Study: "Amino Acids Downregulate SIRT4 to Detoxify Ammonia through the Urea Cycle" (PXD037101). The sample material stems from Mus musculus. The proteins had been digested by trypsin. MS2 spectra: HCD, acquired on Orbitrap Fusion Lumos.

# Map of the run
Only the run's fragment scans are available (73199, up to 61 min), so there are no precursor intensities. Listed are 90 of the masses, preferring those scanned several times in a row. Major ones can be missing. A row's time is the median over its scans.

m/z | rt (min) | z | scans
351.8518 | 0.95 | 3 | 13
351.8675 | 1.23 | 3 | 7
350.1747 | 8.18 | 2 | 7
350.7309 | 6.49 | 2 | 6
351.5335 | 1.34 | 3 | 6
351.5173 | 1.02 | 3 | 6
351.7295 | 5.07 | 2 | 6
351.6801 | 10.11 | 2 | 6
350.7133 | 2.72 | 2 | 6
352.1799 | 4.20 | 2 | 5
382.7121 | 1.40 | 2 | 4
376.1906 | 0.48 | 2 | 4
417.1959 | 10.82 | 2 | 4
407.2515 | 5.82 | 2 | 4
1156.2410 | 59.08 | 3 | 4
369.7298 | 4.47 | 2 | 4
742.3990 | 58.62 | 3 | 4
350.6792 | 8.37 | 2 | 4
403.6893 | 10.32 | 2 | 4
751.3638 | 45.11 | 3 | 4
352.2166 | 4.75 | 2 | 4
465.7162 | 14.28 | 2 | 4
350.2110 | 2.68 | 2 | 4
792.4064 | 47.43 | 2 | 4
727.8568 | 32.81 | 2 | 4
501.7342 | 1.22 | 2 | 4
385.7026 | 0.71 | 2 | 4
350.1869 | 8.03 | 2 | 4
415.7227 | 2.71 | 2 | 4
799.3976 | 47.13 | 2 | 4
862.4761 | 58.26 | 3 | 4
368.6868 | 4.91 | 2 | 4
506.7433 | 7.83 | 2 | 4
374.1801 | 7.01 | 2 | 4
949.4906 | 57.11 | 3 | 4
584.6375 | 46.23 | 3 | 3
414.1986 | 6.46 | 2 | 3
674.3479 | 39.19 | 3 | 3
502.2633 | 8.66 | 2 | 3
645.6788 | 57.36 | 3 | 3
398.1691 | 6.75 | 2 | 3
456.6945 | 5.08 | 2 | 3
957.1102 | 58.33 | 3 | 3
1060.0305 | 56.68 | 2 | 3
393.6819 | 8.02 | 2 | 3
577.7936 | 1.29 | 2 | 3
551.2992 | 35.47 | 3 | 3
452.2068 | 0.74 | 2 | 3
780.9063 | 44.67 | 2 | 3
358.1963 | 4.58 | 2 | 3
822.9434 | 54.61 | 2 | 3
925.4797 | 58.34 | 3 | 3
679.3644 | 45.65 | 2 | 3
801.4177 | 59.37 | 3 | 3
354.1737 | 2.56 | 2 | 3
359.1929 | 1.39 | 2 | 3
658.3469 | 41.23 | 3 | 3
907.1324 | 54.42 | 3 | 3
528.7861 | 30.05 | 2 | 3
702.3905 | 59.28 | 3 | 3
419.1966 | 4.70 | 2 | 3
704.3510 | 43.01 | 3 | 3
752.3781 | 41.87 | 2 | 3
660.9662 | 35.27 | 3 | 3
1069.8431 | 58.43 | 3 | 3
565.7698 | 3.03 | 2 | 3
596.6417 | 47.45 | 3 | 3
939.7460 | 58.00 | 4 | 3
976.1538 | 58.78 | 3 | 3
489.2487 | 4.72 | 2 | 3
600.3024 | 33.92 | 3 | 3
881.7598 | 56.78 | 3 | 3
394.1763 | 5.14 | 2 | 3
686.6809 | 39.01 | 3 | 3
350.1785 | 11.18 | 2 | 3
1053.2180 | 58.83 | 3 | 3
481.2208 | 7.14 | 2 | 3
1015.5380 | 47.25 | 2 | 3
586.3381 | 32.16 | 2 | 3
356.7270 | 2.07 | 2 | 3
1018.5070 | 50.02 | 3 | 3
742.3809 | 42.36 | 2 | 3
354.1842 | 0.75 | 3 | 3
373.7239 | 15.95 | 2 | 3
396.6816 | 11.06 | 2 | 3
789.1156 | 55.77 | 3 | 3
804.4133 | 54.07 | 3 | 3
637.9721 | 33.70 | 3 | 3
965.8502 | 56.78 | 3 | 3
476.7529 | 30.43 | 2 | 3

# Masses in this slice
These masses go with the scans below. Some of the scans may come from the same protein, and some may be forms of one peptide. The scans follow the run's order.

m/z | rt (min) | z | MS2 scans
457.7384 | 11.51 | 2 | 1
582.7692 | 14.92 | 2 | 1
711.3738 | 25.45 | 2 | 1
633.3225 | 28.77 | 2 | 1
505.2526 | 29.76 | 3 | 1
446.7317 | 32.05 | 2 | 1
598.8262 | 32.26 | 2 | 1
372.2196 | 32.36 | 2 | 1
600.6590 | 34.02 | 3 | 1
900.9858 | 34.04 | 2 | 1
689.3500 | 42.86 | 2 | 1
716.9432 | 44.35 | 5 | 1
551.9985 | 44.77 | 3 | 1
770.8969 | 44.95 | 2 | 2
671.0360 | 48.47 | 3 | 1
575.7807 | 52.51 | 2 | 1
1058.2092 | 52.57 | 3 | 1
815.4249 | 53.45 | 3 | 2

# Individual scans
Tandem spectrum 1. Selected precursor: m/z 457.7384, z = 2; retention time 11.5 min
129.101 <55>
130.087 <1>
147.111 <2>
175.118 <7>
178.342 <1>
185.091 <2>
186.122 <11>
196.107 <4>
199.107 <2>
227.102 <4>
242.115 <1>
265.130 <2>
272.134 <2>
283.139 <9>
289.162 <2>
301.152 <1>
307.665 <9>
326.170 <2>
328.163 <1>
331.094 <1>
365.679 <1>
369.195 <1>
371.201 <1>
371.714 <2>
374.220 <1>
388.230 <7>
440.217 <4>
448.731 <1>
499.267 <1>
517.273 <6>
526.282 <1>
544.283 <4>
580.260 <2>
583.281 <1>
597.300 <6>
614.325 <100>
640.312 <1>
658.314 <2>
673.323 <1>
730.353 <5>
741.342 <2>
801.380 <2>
What each peak is: y1 +R at 175.118 | y2 +N at 289.162 | y3 +V at 388.230 | y4 +E at 517.273 | y5 +P at 614.325 | y5++ at 307.665 | y6++ +K at 371.714 | b3 +DGK at 301.152 | y2-NH3 at 272.134 | y3-NH3 at 371.201 | y4-H2O at 499.267 | y5-NH3 at 597.300 | b3-H2O at 283.139 | parent-H2O++ at 448.731 | int GK at 186.122 | int PE-CO at 199.107 | int PE at 227.102 | int PEV at 326.170 | int PEVN at 440.217
Top hit: DGKPEVNR
Certainty: firm
Runners-up: none found

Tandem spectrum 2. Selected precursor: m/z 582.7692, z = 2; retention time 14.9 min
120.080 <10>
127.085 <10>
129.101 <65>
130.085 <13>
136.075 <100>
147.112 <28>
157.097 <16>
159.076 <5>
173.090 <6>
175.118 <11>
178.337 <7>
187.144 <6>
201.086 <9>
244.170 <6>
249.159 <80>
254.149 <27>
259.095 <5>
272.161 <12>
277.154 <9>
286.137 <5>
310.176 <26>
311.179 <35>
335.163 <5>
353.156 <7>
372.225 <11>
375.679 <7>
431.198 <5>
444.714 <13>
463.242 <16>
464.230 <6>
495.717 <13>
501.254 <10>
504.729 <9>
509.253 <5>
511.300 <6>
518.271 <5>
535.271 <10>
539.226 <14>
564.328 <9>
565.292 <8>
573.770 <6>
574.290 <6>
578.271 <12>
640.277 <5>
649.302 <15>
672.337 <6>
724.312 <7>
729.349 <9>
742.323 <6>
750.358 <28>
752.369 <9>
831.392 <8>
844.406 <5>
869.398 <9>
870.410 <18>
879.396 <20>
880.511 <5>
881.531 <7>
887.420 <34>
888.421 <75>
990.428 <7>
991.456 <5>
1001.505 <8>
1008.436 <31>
What each peak is: y1 +R at 175.118 | y3 +KC[Carbamidomethyl] at 463.242 | y4 +D at 578.271 | y5 +A at 649.302 | y6 +T at 750.358 | y6++ at 375.679 | y7 +E at 879.396 | y8 +E at 1008.436 | y8++ at 504.729 | b2 +GV at 157.097 | b3 +E at 286.137 | b9 at 990.428 | b9++ at 495.717 | y7-H2O++ at 431.198 | a2 at 129.101 | parent-H2O++ at 573.770
Top hit: GVEETADKC[Carbamidomethyl]R
Certainty: firm
Runners-up: none found

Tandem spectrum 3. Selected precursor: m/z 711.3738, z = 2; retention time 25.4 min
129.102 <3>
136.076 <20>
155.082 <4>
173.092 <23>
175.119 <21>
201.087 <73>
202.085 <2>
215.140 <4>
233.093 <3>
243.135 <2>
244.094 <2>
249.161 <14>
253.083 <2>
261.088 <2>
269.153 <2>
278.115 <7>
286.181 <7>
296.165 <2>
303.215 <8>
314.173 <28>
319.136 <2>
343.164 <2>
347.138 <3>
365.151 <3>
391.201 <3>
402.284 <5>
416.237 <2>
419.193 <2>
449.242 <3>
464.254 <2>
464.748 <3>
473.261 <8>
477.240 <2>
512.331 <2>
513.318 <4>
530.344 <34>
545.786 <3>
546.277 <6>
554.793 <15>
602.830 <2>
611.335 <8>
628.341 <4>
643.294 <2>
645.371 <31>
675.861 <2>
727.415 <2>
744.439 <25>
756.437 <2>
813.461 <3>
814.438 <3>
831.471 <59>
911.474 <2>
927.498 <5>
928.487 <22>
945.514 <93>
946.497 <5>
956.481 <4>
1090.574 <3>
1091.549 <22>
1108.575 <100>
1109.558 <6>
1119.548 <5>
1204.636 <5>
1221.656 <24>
What each peak is: y1 +R at 175.119 | y2 +K at 303.215 | y3 +V at 402.284 | y4 +Q at 530.344 | y5 +D at 645.371 | y6 +V at 744.439 | y7 +S at 831.471 | y7++ at 416.237 | y8 +N at 945.514 | y8++ at 473.261 | y9 +Y at 1108.575 | y9++ at 554.793 | y10 +I at 1221.656 | y10++ at 611.335 | y11++ +E at 675.861 | b2 +AE at 201.087 | b3 +I at 314.173 | b4 +Y at 477.240 | y4-H2O at 512.331 | y4-NH3 at 513.318 | y5-NH3 at 628.341 | y6-NH3 at 727.415 | y7-H2O at 813.461 | y7-NH3 at 814.438 | y8-H2O at 927.498 | y8-NH3 at 928.487 | y8-H2O++ at 464.254 | y8-NH3++ at 464.748 | y9-H2O at 1090.574 | y9-NH3 at 1091.549 | y9-H2O++ at 545.786 | y9-NH3++ at 546.277 | y10-NH3 at 1204.636 | b3-H2O at 296.165 | a2 at 173.092 | a3 at 286.181 | a4 at 449.242 | int EI-CO at 215.140 | int EI at 243.135 | int DQ at 244.094 | int YN at 278.115 | int VDQ at 343.164 | int IYN at 391.201 | immonium Y at 136.076
Top hit: AEIYNSVDQVKR
Certainty: firm
Runners-up: none found

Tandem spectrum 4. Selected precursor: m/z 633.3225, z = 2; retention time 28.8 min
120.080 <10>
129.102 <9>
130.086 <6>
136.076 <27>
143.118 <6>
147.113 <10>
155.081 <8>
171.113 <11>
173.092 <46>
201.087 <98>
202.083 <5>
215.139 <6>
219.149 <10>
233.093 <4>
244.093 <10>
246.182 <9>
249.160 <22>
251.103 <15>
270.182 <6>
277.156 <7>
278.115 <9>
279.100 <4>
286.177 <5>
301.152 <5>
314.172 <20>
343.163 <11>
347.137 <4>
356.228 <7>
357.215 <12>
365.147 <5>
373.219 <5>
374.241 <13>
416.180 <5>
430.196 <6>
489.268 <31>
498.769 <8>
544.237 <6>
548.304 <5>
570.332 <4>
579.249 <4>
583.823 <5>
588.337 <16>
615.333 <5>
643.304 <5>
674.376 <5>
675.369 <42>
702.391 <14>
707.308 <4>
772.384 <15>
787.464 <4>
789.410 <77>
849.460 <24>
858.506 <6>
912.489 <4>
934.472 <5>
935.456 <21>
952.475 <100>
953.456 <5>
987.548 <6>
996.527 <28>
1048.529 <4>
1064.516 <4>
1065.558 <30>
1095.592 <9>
Compared with scan 3, this peptide measures about 156.10 Da lighter. Shared peaks include scan 3's b2 and b3. Moved by the same mass: that scan's y2 to 147.113 (y1 here), y3 to 246.182 (y2 here), y4 to 374.241 (y3 here), y5 to 489.268 (y4 here), y6 to 588.337 (y5 here).
What each peak is: y1 +K at 147.113 | y2 +V at 246.182 | y3 +Q at 374.241 | y4 +D at 489.268 | y5 +V at 588.337 | y6 +S at 675.369 | y7 +N at 789.410 | y8 +Y at 952.475 | y9 +I at 1065.558 | b2 +AE at 201.087 | b3 +I at 314.172 | y1-H2O at 129.102 | y1-NH3 at 130.086 | y3-H2O at 356.228 | y3-NH3 at 357.215 | y7-NH3 at 772.384 | y8-H2O at 934.472 | y8-NH3 at 935.456 | y9-NH3 at 1048.529 | a2 at 173.092 | a3 at 286.177 | int NS at 202.083 | int DQ at 244.093 | int IY-CO at 249.160 | int IY at 277.156 | int YN at 278.115 | int NSV at 301.152 | int VDQ at 343.163 | int YNS-H2O at 347.137 | int YNS at 365.147 | int NSVD at 416.180 | int SVDQ at 430.196 | immonium Y at 136.076
Top hit: AEIYNSVDQVK
Certainty: firm
Runners-up: none found

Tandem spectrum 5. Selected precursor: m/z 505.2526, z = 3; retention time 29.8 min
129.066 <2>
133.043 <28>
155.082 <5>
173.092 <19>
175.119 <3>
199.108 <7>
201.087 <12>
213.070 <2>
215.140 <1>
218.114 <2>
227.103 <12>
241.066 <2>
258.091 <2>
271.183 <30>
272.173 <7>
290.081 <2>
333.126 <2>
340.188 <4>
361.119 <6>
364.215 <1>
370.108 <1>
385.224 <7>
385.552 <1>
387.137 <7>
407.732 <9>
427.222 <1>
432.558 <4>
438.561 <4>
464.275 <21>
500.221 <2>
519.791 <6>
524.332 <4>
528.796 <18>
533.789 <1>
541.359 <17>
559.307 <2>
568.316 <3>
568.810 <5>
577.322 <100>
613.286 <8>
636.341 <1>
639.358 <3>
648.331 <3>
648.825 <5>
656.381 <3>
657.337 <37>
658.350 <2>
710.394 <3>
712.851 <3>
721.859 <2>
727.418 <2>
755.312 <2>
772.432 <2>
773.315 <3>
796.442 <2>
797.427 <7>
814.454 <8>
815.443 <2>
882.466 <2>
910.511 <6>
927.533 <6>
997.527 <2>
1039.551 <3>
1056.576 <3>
What each peak is: y1 +R at 175.119 | y2 +P at 272.173 | y4 +LR at 541.359 | y4++ at 271.183 | y5 +D at 656.381 | y6 +A at 727.418 | y6++ at 364.215 | y7 +S at 814.454 | y7++ at 407.732 | y8 +L at 927.533 | y8++ at 464.275 | y9 +E at 1056.576 | y9++ at 528.796 | y10++ +P at 577.322 | y11++ +C[Carbamidomethyl] at 657.337 | y11+++ at 438.561 | y12++ +E at 721.859 | b2 +AE at 201.087 | b3 +C[Carbamidomethyl] at 361.119 | y4-NH3 at 524.332 | y5-NH3 at 639.358 | y6-NH3 at 710.394 | y7-H2O at 796.442 | y7-NH3 at 797.427 | y8-NH3 at 910.511 | y9-NH3 at 1039.551 | y9-H2O++ at 519.791 | y10-H2O++ at 568.316 | y10-NH3++ at 568.810 | y11-H2O++ at 648.331 | y11-NH3++ at 648.825 | y12-H2O++ at 712.851 | b11-NH3++ at 613.286 | a2 at 173.092 | a3 at 333.126 | int PE-CO at 199.108 | int PE at 227.103 | int C[Carbamidomethyl]P at 258.091 | int EC[Carbamidomethyl] at 290.081 | int PEL at 340.188 | int DLR at 385.224 | int EC[Carbamidomethyl]P at 387.137 | int PELS at 427.222 | int C[Carbamidomethyl]PEL at 500.221 | immonium C(cam) at 133.043
Top hit: AEC[Carbamidomethyl]PELSADLRPR
Certainty: firm
Runners-up: none found

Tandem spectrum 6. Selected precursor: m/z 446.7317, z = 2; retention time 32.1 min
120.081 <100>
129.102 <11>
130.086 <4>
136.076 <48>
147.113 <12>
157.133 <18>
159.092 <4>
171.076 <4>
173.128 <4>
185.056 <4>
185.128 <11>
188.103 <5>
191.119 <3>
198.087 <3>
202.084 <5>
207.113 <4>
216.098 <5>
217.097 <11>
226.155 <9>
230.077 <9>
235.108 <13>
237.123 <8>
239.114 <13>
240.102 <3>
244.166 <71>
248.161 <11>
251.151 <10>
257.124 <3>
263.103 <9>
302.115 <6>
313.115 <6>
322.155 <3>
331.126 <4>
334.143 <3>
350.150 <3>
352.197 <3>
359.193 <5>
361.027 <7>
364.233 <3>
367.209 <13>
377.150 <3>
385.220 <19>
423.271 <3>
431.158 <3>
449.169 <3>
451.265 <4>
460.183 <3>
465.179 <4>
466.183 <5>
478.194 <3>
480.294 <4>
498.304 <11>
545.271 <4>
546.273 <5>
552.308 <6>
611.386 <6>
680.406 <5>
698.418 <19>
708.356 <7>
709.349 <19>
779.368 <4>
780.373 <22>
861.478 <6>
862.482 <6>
What each peak is: y1 +K at 147.113 | y2 +P at 244.166 | y3 +D at 359.193 | y4 +W at 545.271 | y6 +AY at 779.368 | b2 +IA at 185.128 | y1-H2O at 129.102 | y1-NH3 at 130.086 | y2-H2O at 226.155 | a2 at 157.133 | int YWD at 465.179 | immonium Y at 136.076 | immonium W at 159.092
Top hit: IAYWDPK
Certainty: firm
Runners-up: none found

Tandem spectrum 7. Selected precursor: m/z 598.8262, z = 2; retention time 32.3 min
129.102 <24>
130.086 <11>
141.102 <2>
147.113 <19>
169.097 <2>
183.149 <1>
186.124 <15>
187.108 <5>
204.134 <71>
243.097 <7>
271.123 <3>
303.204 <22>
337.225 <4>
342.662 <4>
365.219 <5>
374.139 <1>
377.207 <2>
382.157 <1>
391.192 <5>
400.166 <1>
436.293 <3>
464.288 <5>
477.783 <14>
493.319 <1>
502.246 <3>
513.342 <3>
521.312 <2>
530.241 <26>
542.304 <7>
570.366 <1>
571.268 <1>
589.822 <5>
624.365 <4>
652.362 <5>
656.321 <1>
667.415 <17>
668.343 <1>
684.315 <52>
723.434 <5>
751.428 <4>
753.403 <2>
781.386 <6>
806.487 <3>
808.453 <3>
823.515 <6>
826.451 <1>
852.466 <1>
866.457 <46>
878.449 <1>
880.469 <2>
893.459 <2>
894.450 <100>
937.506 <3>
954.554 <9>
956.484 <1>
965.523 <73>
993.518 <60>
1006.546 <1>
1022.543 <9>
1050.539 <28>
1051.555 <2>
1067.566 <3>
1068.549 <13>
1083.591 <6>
What each peak is: y1 +K at 147.113 | y2 +G at 204.134 | y3 +V at 303.204 | y5 +PL at 513.342 | y6 +G at 570.366 | y7 +P at 667.415 | y8 +R at 823.515 | y9 +M at 954.554 | y9++ at 477.783 | y10 +E at 1083.591 | y10++ at 542.304 | b2 +[Acetyl]-AE at 243.097 | b3 +M at 374.139 | b4 +R at 530.241 | b6 +PG at 684.315 | b6++ at 342.662 | b7++ +P at 391.192 | b8 +L at 894.450 | b9 +V at 993.518 | b10 +G at 1050.539 | y1-H2O at 129.102 | y1-NH3 at 130.086 | y2-H2O at 186.124 | y2-NH3 at 187.108 | y8-NH3 at 806.487 | a4 at 502.246 | a6 at 656.321 | a8 at 866.457 | a9 at 965.523 | a10 at 1022.543 | parent-H2O++ at 589.822 | int PGPL at 365.219 | int PGPLV at 464.288 | int PGPLVG at 521.312
Top hit: [Acetyl]-AEMRPGPLVGK
Certainty: firm
Runners-up: none found

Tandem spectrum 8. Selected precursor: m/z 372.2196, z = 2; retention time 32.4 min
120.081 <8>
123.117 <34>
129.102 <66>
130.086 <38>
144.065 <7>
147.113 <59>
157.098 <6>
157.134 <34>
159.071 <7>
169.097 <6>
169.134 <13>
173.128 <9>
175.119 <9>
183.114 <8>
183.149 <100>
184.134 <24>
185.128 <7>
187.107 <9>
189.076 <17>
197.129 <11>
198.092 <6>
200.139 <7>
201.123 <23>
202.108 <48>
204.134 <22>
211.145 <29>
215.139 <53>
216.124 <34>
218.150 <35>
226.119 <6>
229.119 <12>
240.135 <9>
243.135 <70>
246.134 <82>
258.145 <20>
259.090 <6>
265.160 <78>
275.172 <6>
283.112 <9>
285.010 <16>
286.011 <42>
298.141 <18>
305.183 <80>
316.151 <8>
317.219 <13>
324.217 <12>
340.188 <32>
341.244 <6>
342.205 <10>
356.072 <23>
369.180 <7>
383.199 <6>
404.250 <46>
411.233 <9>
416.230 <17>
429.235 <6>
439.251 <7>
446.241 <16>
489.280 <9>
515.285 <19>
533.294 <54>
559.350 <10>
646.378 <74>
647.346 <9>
What each peak is: y1 +K at 147.113 | y2 +A at 218.150 | y3 +S at 305.183 | y5 +VE at 533.294 | y6 +I at 646.378 | b2 +PI at 211.145 | b4 +VE at 439.251 | y1-H2O at 129.102 | y1-NH3 at 130.086 | y2-H2O at 200.139 | y2-NH3 at 201.123 | y5-H2O at 515.285 | y5-H2O++ at 258.145 | a2 at 183.149 | int VES-H2O at 298.141 | int VES at 316.151 | int IVE at 342.205 | int IVES at 429.235
Top hit: PIVESAK
Certainty: fair
Runners-up: none found

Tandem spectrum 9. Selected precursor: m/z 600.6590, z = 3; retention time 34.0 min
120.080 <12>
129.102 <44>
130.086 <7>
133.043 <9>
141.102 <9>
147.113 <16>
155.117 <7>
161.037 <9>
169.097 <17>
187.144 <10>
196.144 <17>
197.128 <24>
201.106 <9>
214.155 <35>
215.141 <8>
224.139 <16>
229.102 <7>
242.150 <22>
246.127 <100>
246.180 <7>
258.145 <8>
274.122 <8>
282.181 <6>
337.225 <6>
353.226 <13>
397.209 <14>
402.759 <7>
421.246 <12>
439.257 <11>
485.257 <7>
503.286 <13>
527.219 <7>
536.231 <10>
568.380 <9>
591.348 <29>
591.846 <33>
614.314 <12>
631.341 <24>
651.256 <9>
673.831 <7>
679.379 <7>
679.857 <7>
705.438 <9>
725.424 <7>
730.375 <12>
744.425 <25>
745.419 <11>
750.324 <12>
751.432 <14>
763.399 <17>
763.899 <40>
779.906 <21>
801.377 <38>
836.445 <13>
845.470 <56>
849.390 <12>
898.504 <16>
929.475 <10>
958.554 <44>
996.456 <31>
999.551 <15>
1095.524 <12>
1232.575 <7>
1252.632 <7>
What each peak is: y4 at 536.231 | y5 +D at 651.256 | y6 +V at 750.324 | y7 +V at 849.390 | y8 +F at 996.456 | y9 +V at 1095.524 | y10 +H at 1232.575 | y14++ at 779.906 | y15++ +L at 836.445 | b6 at 568.380 | b7 +H at 705.438 | b7++ at 353.226 | b8++ +V at 402.759 | b3-NH3 at 282.181 | b3-H2O++ at 141.102 | immonium F at 120.080 | immonium C(cam) at 133.043
Top hit: KLGAVVHVFVVDC[Carbamidomethyl]SNR
Certainty: firm
Runners-up: none found

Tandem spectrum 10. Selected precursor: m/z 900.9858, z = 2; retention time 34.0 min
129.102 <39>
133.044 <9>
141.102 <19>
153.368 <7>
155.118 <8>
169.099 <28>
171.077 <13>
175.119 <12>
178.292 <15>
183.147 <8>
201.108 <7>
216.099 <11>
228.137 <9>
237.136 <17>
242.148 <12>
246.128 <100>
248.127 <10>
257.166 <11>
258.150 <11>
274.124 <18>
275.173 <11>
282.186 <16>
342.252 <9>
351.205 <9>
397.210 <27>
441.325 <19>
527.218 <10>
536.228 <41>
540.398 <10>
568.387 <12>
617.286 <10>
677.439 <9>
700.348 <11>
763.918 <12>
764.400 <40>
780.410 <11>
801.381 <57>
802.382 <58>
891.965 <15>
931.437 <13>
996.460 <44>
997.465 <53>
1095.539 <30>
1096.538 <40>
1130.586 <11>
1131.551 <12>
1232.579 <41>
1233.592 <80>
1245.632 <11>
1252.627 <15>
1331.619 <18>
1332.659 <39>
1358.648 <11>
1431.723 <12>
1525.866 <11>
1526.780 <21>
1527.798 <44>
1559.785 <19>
What each peak is: y1 +R at 175.119 | y4 +C[Carbamidomethyl]SN at 536.228 | y8 at 996.460 | y9 +V at 1095.539 | y10 +H at 1232.579 | b6 at 568.387 | b3-NH3 at 282.186 | parent-NH3++ at 891.965 | immonium C(cam) at 133.044 | y8 iso1 at 997.465 | y9 iso1 at 1096.538 | y10 iso1 at 1233.592
Top hit: KLGAVVHVFVVDC[Carbamidomethyl]SNR selected as M+1
Certainty: good
Runners-up: none found

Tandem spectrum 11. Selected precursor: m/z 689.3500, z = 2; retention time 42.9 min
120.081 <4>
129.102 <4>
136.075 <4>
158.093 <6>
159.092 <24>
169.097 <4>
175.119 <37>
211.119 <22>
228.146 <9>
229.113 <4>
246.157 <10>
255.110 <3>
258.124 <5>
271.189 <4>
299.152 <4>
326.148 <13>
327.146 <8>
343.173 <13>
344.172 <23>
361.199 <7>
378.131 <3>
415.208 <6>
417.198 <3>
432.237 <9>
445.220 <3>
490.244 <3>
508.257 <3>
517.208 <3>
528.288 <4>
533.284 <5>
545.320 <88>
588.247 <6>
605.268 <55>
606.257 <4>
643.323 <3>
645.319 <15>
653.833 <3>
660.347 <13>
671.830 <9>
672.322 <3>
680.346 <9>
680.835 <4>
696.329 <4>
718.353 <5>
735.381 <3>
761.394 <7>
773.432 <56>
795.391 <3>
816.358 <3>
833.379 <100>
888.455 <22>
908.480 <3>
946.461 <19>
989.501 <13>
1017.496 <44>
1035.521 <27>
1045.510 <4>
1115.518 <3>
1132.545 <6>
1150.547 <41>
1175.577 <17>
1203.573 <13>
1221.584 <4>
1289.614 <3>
What each peak is: y1 +R at 175.119 | y2 +W at 361.199 | y3 +A at 432.237 | y4 +L at 545.320 | y5 +D at 660.347 | y6 +L at 773.432 | y7 +D at 888.455 | y8 +F at 1035.521 | y9 +D at 1150.547 | y10++ +R at 653.833 | b2 +AR at 228.146 | b3 +D at 343.173 | b4 +F at 490.244 | b5 +D at 605.268 | b6 +L at 718.353 | b7 +D at 833.379 | b7++ at 417.198 | b8 +L at 946.461 | b9 +A at 1017.496 | b10 +W at 1203.573 | y1-NH3 at 158.093 | y2-NH3 at 344.172 | y3-NH3 at 415.208 | y4-NH3 at 528.288 | y5-NH3 at 643.323 | y9-H2O at 1132.545 | y10-NH3 at 1289.614 | y10-NH3++ at 645.319 | b2-NH3 at 211.119 | b3-NH3 at 326.148 | b5-NH3 at 588.247 | b7-NH3 at 816.358 | a9 at 989.501 | parent-H2O++ at 680.346 | parent-NH3++ at 680.835 | int AW at 258.124 | int DFD at 378.131 | immonium F at 120.081 | immonium W at 159.092
Top hit: ARDFDLDLAWR
Certainty: firm
Runners-up: none found

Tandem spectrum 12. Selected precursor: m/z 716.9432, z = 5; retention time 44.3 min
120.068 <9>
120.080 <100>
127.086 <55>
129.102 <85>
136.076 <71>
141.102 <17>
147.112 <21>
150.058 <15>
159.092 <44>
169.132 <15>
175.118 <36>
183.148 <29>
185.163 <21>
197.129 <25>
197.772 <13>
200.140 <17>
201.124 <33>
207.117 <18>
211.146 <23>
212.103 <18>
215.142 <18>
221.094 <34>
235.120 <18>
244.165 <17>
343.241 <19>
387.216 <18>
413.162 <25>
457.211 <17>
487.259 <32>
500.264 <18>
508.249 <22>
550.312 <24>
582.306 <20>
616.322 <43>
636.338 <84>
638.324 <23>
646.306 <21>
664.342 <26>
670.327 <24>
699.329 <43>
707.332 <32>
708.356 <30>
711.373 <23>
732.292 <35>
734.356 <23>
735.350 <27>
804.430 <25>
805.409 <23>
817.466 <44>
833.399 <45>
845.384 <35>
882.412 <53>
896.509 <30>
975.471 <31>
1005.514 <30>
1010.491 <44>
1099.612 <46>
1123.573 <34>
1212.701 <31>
What each peak is: none made
Top hit: unidentified

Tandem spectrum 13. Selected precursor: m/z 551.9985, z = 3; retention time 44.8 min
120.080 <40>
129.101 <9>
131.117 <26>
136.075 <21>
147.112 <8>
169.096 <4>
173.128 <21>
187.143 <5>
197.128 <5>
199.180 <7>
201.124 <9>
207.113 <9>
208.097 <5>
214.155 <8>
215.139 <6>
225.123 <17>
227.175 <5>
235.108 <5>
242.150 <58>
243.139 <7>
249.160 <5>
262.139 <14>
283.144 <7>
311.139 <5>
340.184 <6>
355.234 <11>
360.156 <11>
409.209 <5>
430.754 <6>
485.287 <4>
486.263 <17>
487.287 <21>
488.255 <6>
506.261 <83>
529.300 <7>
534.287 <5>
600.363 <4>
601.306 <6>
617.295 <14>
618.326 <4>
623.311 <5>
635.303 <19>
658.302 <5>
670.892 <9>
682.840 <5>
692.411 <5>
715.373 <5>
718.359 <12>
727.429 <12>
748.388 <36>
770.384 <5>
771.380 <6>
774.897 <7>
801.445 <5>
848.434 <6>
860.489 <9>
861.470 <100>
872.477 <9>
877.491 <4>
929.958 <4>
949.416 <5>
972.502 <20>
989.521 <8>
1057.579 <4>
What each peak is: y7 at 801.445 | y8 +A at 872.477 | y9 +K[Carbamidomethyl] at 1057.579 | y9++ at 529.300 | y12++ +GLL at 670.892 | y13++ +L at 727.429 | b2 +SI at 201.124 | a2 at 173.128 | immonium Y at 136.075
Top hit: SILGLLK[Carbamidomethyl]AGYHGVLR
Certainty: tentative
Runners-up: none found

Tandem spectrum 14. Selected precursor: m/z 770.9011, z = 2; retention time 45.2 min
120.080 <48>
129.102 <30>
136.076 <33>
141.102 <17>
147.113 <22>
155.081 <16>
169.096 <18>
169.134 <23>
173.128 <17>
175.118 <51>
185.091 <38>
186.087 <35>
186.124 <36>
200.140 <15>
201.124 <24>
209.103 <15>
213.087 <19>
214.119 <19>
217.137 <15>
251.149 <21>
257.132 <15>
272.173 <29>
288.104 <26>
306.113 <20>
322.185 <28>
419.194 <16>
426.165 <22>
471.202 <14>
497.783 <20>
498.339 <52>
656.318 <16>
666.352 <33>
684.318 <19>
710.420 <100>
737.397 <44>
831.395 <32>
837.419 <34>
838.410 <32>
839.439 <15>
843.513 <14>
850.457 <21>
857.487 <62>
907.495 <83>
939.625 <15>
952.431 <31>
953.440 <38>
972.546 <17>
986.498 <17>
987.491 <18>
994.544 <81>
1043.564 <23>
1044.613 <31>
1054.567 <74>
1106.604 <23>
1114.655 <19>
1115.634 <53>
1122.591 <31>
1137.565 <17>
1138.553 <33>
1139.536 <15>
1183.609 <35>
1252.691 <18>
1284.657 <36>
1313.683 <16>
What each peak is: y1 +R at 175.118 | y2 +P at 272.173 | y4 +IL at 498.339 | y6 +PD at 710.420 | y7 +F at 857.487 | y8 +H at 994.544 | y8++ at 497.783 | y9 +Q at 1122.591 | b3 +SSM at 306.113 | b4 +L at 419.194 | b6 +QH at 684.318 | b7 +F at 831.395 | b3-H2O at 288.104 | b10-H2O at 1138.553 | b10-NH3 at 1139.536 | a6 at 656.318 | immonium F at 120.080
Top hit: SSMLQHFPDILPR
Certainty: firm
Runners-up: none found
Probable co-eluting peptide: ANATEFGLASGVFTR [z=2] - b2 at 186.087 | y7 at 737.397 | y9 at 907.495 | y10 at 1054.567 | y11 at 1183.609 | y12 at 1284.657

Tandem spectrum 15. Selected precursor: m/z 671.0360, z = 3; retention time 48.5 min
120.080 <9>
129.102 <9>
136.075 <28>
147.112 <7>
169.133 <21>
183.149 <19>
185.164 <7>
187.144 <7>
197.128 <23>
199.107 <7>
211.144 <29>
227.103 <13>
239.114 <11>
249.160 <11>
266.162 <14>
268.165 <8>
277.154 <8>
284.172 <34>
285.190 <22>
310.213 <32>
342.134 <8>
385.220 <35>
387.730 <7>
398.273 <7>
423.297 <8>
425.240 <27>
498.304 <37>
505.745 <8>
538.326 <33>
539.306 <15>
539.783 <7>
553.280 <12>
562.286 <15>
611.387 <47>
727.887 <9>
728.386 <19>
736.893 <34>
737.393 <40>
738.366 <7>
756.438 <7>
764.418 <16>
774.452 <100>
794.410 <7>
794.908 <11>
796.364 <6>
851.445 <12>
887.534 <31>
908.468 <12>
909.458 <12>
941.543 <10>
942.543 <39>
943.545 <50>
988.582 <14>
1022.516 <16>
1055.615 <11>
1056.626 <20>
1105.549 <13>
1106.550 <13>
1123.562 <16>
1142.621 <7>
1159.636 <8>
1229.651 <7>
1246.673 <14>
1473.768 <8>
What each peak is: none made
Top hit: no reliable match
Part of the spectrum fits: LPVIDPESGNTLYILTHK [z=3] - y1 at 147.112 | b2 at 211.144 | y2 at 284.172 | b3 at 310.213 | y3 at 385.220 | b4 at 423.297 | y4 at 498.304 | b5 at 538.326 | y5 at 611.387 | b7 at 764.418 | y6 at 774.452 | b8 at 851.445 | y7 at 887.534 | b9 at 908.468 | y8 at 988.582 | b10 at 1022.516 | b11 at 1123.562 | y11 at 1246.673

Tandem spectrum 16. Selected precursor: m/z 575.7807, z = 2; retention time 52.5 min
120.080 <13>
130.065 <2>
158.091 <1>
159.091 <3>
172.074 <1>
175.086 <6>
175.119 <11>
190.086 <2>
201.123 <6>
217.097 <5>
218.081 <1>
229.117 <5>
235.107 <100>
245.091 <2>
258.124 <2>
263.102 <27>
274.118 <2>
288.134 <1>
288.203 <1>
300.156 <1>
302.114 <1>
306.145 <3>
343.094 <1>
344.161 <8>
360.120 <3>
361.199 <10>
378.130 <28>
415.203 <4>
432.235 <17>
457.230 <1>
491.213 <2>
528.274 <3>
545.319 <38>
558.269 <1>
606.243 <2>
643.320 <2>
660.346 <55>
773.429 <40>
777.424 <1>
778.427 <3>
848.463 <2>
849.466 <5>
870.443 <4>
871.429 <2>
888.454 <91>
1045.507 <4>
Compared with scan 11, the neutral mass is about 227.14 Da lighter. Recurring here: that scan's y1, y2, y3, y4, y5, y6 and y7. Moved by the same mass: scan 11's b4 to 263.102 (b2 here), b5 to 378.130 (b3 here), b6 to 491.213 (b4 here), b7 to 606.243 (b5 here).
What each peak is: y1 +R at 175.119 | y2 +W at 361.199 | y3 +A at 432.235 | y4 +L at 545.319 | y5 +D at 660.346 | y6 +L at 773.429 | y7 +D at 888.454 | b2 +DF at 263.102 | b3 +D at 378.130 | b4 +L at 491.213 | b5 +D at 606.243 | y1-NH3 at 158.091 | y5-NH3 at 643.320 | y7-H2O at 870.443 | y7-NH3 at 871.429 | b2-H2O at 245.091 | b3-H2O at 360.120 | a2 at 235.107 | int DL-CO at 201.123 | int DL at 229.117 | int AW at 258.124 | int DLA at 300.156 | int DLDL at 457.230 | immonium F at 120.080 | immonium W at 159.091
Top hit: DFDLDLAWR
Certainty: firm
Runners-up: none found

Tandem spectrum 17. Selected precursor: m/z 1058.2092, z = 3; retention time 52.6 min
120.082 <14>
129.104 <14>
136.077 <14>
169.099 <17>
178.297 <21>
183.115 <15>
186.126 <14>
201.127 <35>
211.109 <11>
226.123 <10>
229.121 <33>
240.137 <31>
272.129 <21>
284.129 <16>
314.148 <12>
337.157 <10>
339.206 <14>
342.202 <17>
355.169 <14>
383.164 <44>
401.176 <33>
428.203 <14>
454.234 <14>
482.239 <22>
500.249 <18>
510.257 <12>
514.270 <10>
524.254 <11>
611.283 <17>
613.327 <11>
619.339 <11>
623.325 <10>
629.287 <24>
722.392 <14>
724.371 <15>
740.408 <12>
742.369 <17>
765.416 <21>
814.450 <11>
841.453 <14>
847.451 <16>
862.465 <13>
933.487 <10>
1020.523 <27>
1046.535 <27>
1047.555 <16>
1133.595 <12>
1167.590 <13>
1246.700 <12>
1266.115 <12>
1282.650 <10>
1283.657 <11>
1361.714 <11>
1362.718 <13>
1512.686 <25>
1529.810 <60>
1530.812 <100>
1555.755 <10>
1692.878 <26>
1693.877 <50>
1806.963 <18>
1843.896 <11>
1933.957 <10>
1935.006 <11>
What each peak is: y5 at 619.339 | y7 +KD at 862.465 | y8 +A at 933.487 | y9 +S at 1020.523 | y10 +L at 1133.595 | y11 +L at 1246.700 | y12 +D at 1361.714 | y14 +PA at 1529.810 | y14++ at 765.416 | y15 +Y at 1692.878 | b2 +EV at 229.121 | b4 +GD at 401.176 | b5 +V at 500.249 | b6 +E at 629.287 | b7 +I at 742.369 | b8 +V at 841.453 | y1-H2O at 129.104 | b2-H2O at 211.109 | b4-H2O at 383.164 | b6-H2O at 611.283 | b7-H2O at 724.371 | a2 at 201.127 | int VGD at 272.129 | int PAD at 284.129 | int NAGA at 314.148 | immonium Y at 136.077 | y12 iso1 at 1362.718 | y14 iso1 at 1530.812 | y15 iso1 at 1693.877
Top hit: EVGDVEIVVNNAGAIYPADLLSAKDEEITK
Certainty: good
Runners-up: none found

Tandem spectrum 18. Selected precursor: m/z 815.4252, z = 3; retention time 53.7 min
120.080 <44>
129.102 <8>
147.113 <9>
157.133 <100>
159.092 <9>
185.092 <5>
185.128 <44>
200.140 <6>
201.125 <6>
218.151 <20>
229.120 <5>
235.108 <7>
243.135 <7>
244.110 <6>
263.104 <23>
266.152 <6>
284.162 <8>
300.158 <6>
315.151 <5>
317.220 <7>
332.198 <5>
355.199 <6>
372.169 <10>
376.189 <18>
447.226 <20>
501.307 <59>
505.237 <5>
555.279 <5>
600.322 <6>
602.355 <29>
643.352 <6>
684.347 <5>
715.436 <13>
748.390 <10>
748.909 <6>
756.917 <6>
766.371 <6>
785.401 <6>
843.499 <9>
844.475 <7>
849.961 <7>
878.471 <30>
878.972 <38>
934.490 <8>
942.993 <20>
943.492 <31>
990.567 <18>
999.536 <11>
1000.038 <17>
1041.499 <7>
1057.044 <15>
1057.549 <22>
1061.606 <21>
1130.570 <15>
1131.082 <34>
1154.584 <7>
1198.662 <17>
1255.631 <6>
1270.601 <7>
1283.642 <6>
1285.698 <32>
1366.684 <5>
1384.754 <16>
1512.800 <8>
What each peak is: y1 +K at 147.113 | y2 +A at 218.151 | y3 +V at 317.220 | y5 +PS at 501.307 | y6 +T at 602.355 | y7 +I at 715.436 | y8 +Q at 843.499 | y9 +F at 990.567 | y10 +A at 1061.606 | y11 +H at 1198.662 | y12 +S at 1285.698 | y12++ at 643.352 | y13 +V at 1384.754 | y14++ +Q at 756.917 | y15++ +W at 849.961 | y16++ +G at 878.471 | y17++ +E at 942.993 | y18++ +L at 999.536 | y19++ +D at 1057.044 | y20++ +F at 1130.570 | b2 +AI at 185.128 | b3 +F at 332.198 | b4 +D at 447.226 | y1-H2O at 129.102 | y2-H2O at 200.140 | y2-NH3 at 201.125 | a2 at 157.133 | int PS at 185.092 | int DL at 229.120 | int FD-CO at 235.108 | int LE at 243.135 | int GW at 244.110 | int FD at 263.104 | int PSV-H2O at 266.152 | int PSV at 284.162 | int LEG at 300.158 | int PSVA at 355.199 | int GWQ at 372.169 | int IFD at 376.189 | immonium F at 120.080 | immonium W at 159.092 | y16++ iso1 at 878.972 | y17++ iso1 at 943.492 | y18++ iso1 at 1000.038 | y19++ iso1 at 1057.549
Top hit: AIFDLEGWQVSHAFQITPSVAK
Certainty: firm
Runners-up: none found

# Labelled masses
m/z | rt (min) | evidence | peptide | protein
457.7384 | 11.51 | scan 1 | DGKPEVNR | Myo6
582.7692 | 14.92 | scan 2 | GVEETADKC[Carbamidomethyl]R | Hsd17b13
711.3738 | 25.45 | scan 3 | AEIYNSVDQVKR | Hsd17b13
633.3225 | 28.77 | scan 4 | AEIYNSVDQVK | Hsd17b13
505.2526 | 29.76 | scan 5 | AEC[Carbamidomethyl]PELSADLRPR | Ttpa
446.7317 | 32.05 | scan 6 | IAYWDPK | Ttpa
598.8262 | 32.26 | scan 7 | [Acetyl]-AEMRPGPLVGK | Ttpa
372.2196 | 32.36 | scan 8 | PIVESAK (uncertain) | -
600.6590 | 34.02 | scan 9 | KLGAVVHVFVVDC[Carbamidomethyl]SNR | Hsd17b13
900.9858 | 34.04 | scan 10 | KLGAVVHVFVVDC[Carbamidomethyl]SNR selected as M+1 | Hsd17b13
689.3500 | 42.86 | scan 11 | ARDFDLDLAWR | Ttpa
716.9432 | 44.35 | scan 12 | no label | -
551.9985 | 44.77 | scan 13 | SILGLLK[Carbamidomethyl]AGYHGVLR (only a guess) | Ttpa, if the peptide is right
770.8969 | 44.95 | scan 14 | SSMLQHFPDILPR | Ttpa
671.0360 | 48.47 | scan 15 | no label | -
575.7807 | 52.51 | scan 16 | DFDLDLAWR | Ttpa
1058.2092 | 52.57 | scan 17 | EVGDVEIVVNNAGAIYPADLLSAKDEEITK | Hsd17b13
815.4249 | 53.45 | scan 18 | AIFDLEGWQVSHAFQITPSVAK | Ttpa

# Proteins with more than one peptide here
- Scans 2, 3, 4, 9, 10 and 17: 5 peptides of 17-beta-hydroxysteroid dehydrogenase 13 (Hsd17b13, Q8VCR2). These scans cover residues 72-139 of its 304 residues.
- Scans 5, 6, 7, 11, 14, 16 and 18: 7 peptides of Alpha-tocopherol transfer protein (Ttpa, Q8BWP5). These scans cover residues 2-12, 58-68, 78-90, 119-125, 156-177 and 231-243 of its 278 residues. Scan 13 may belong here too.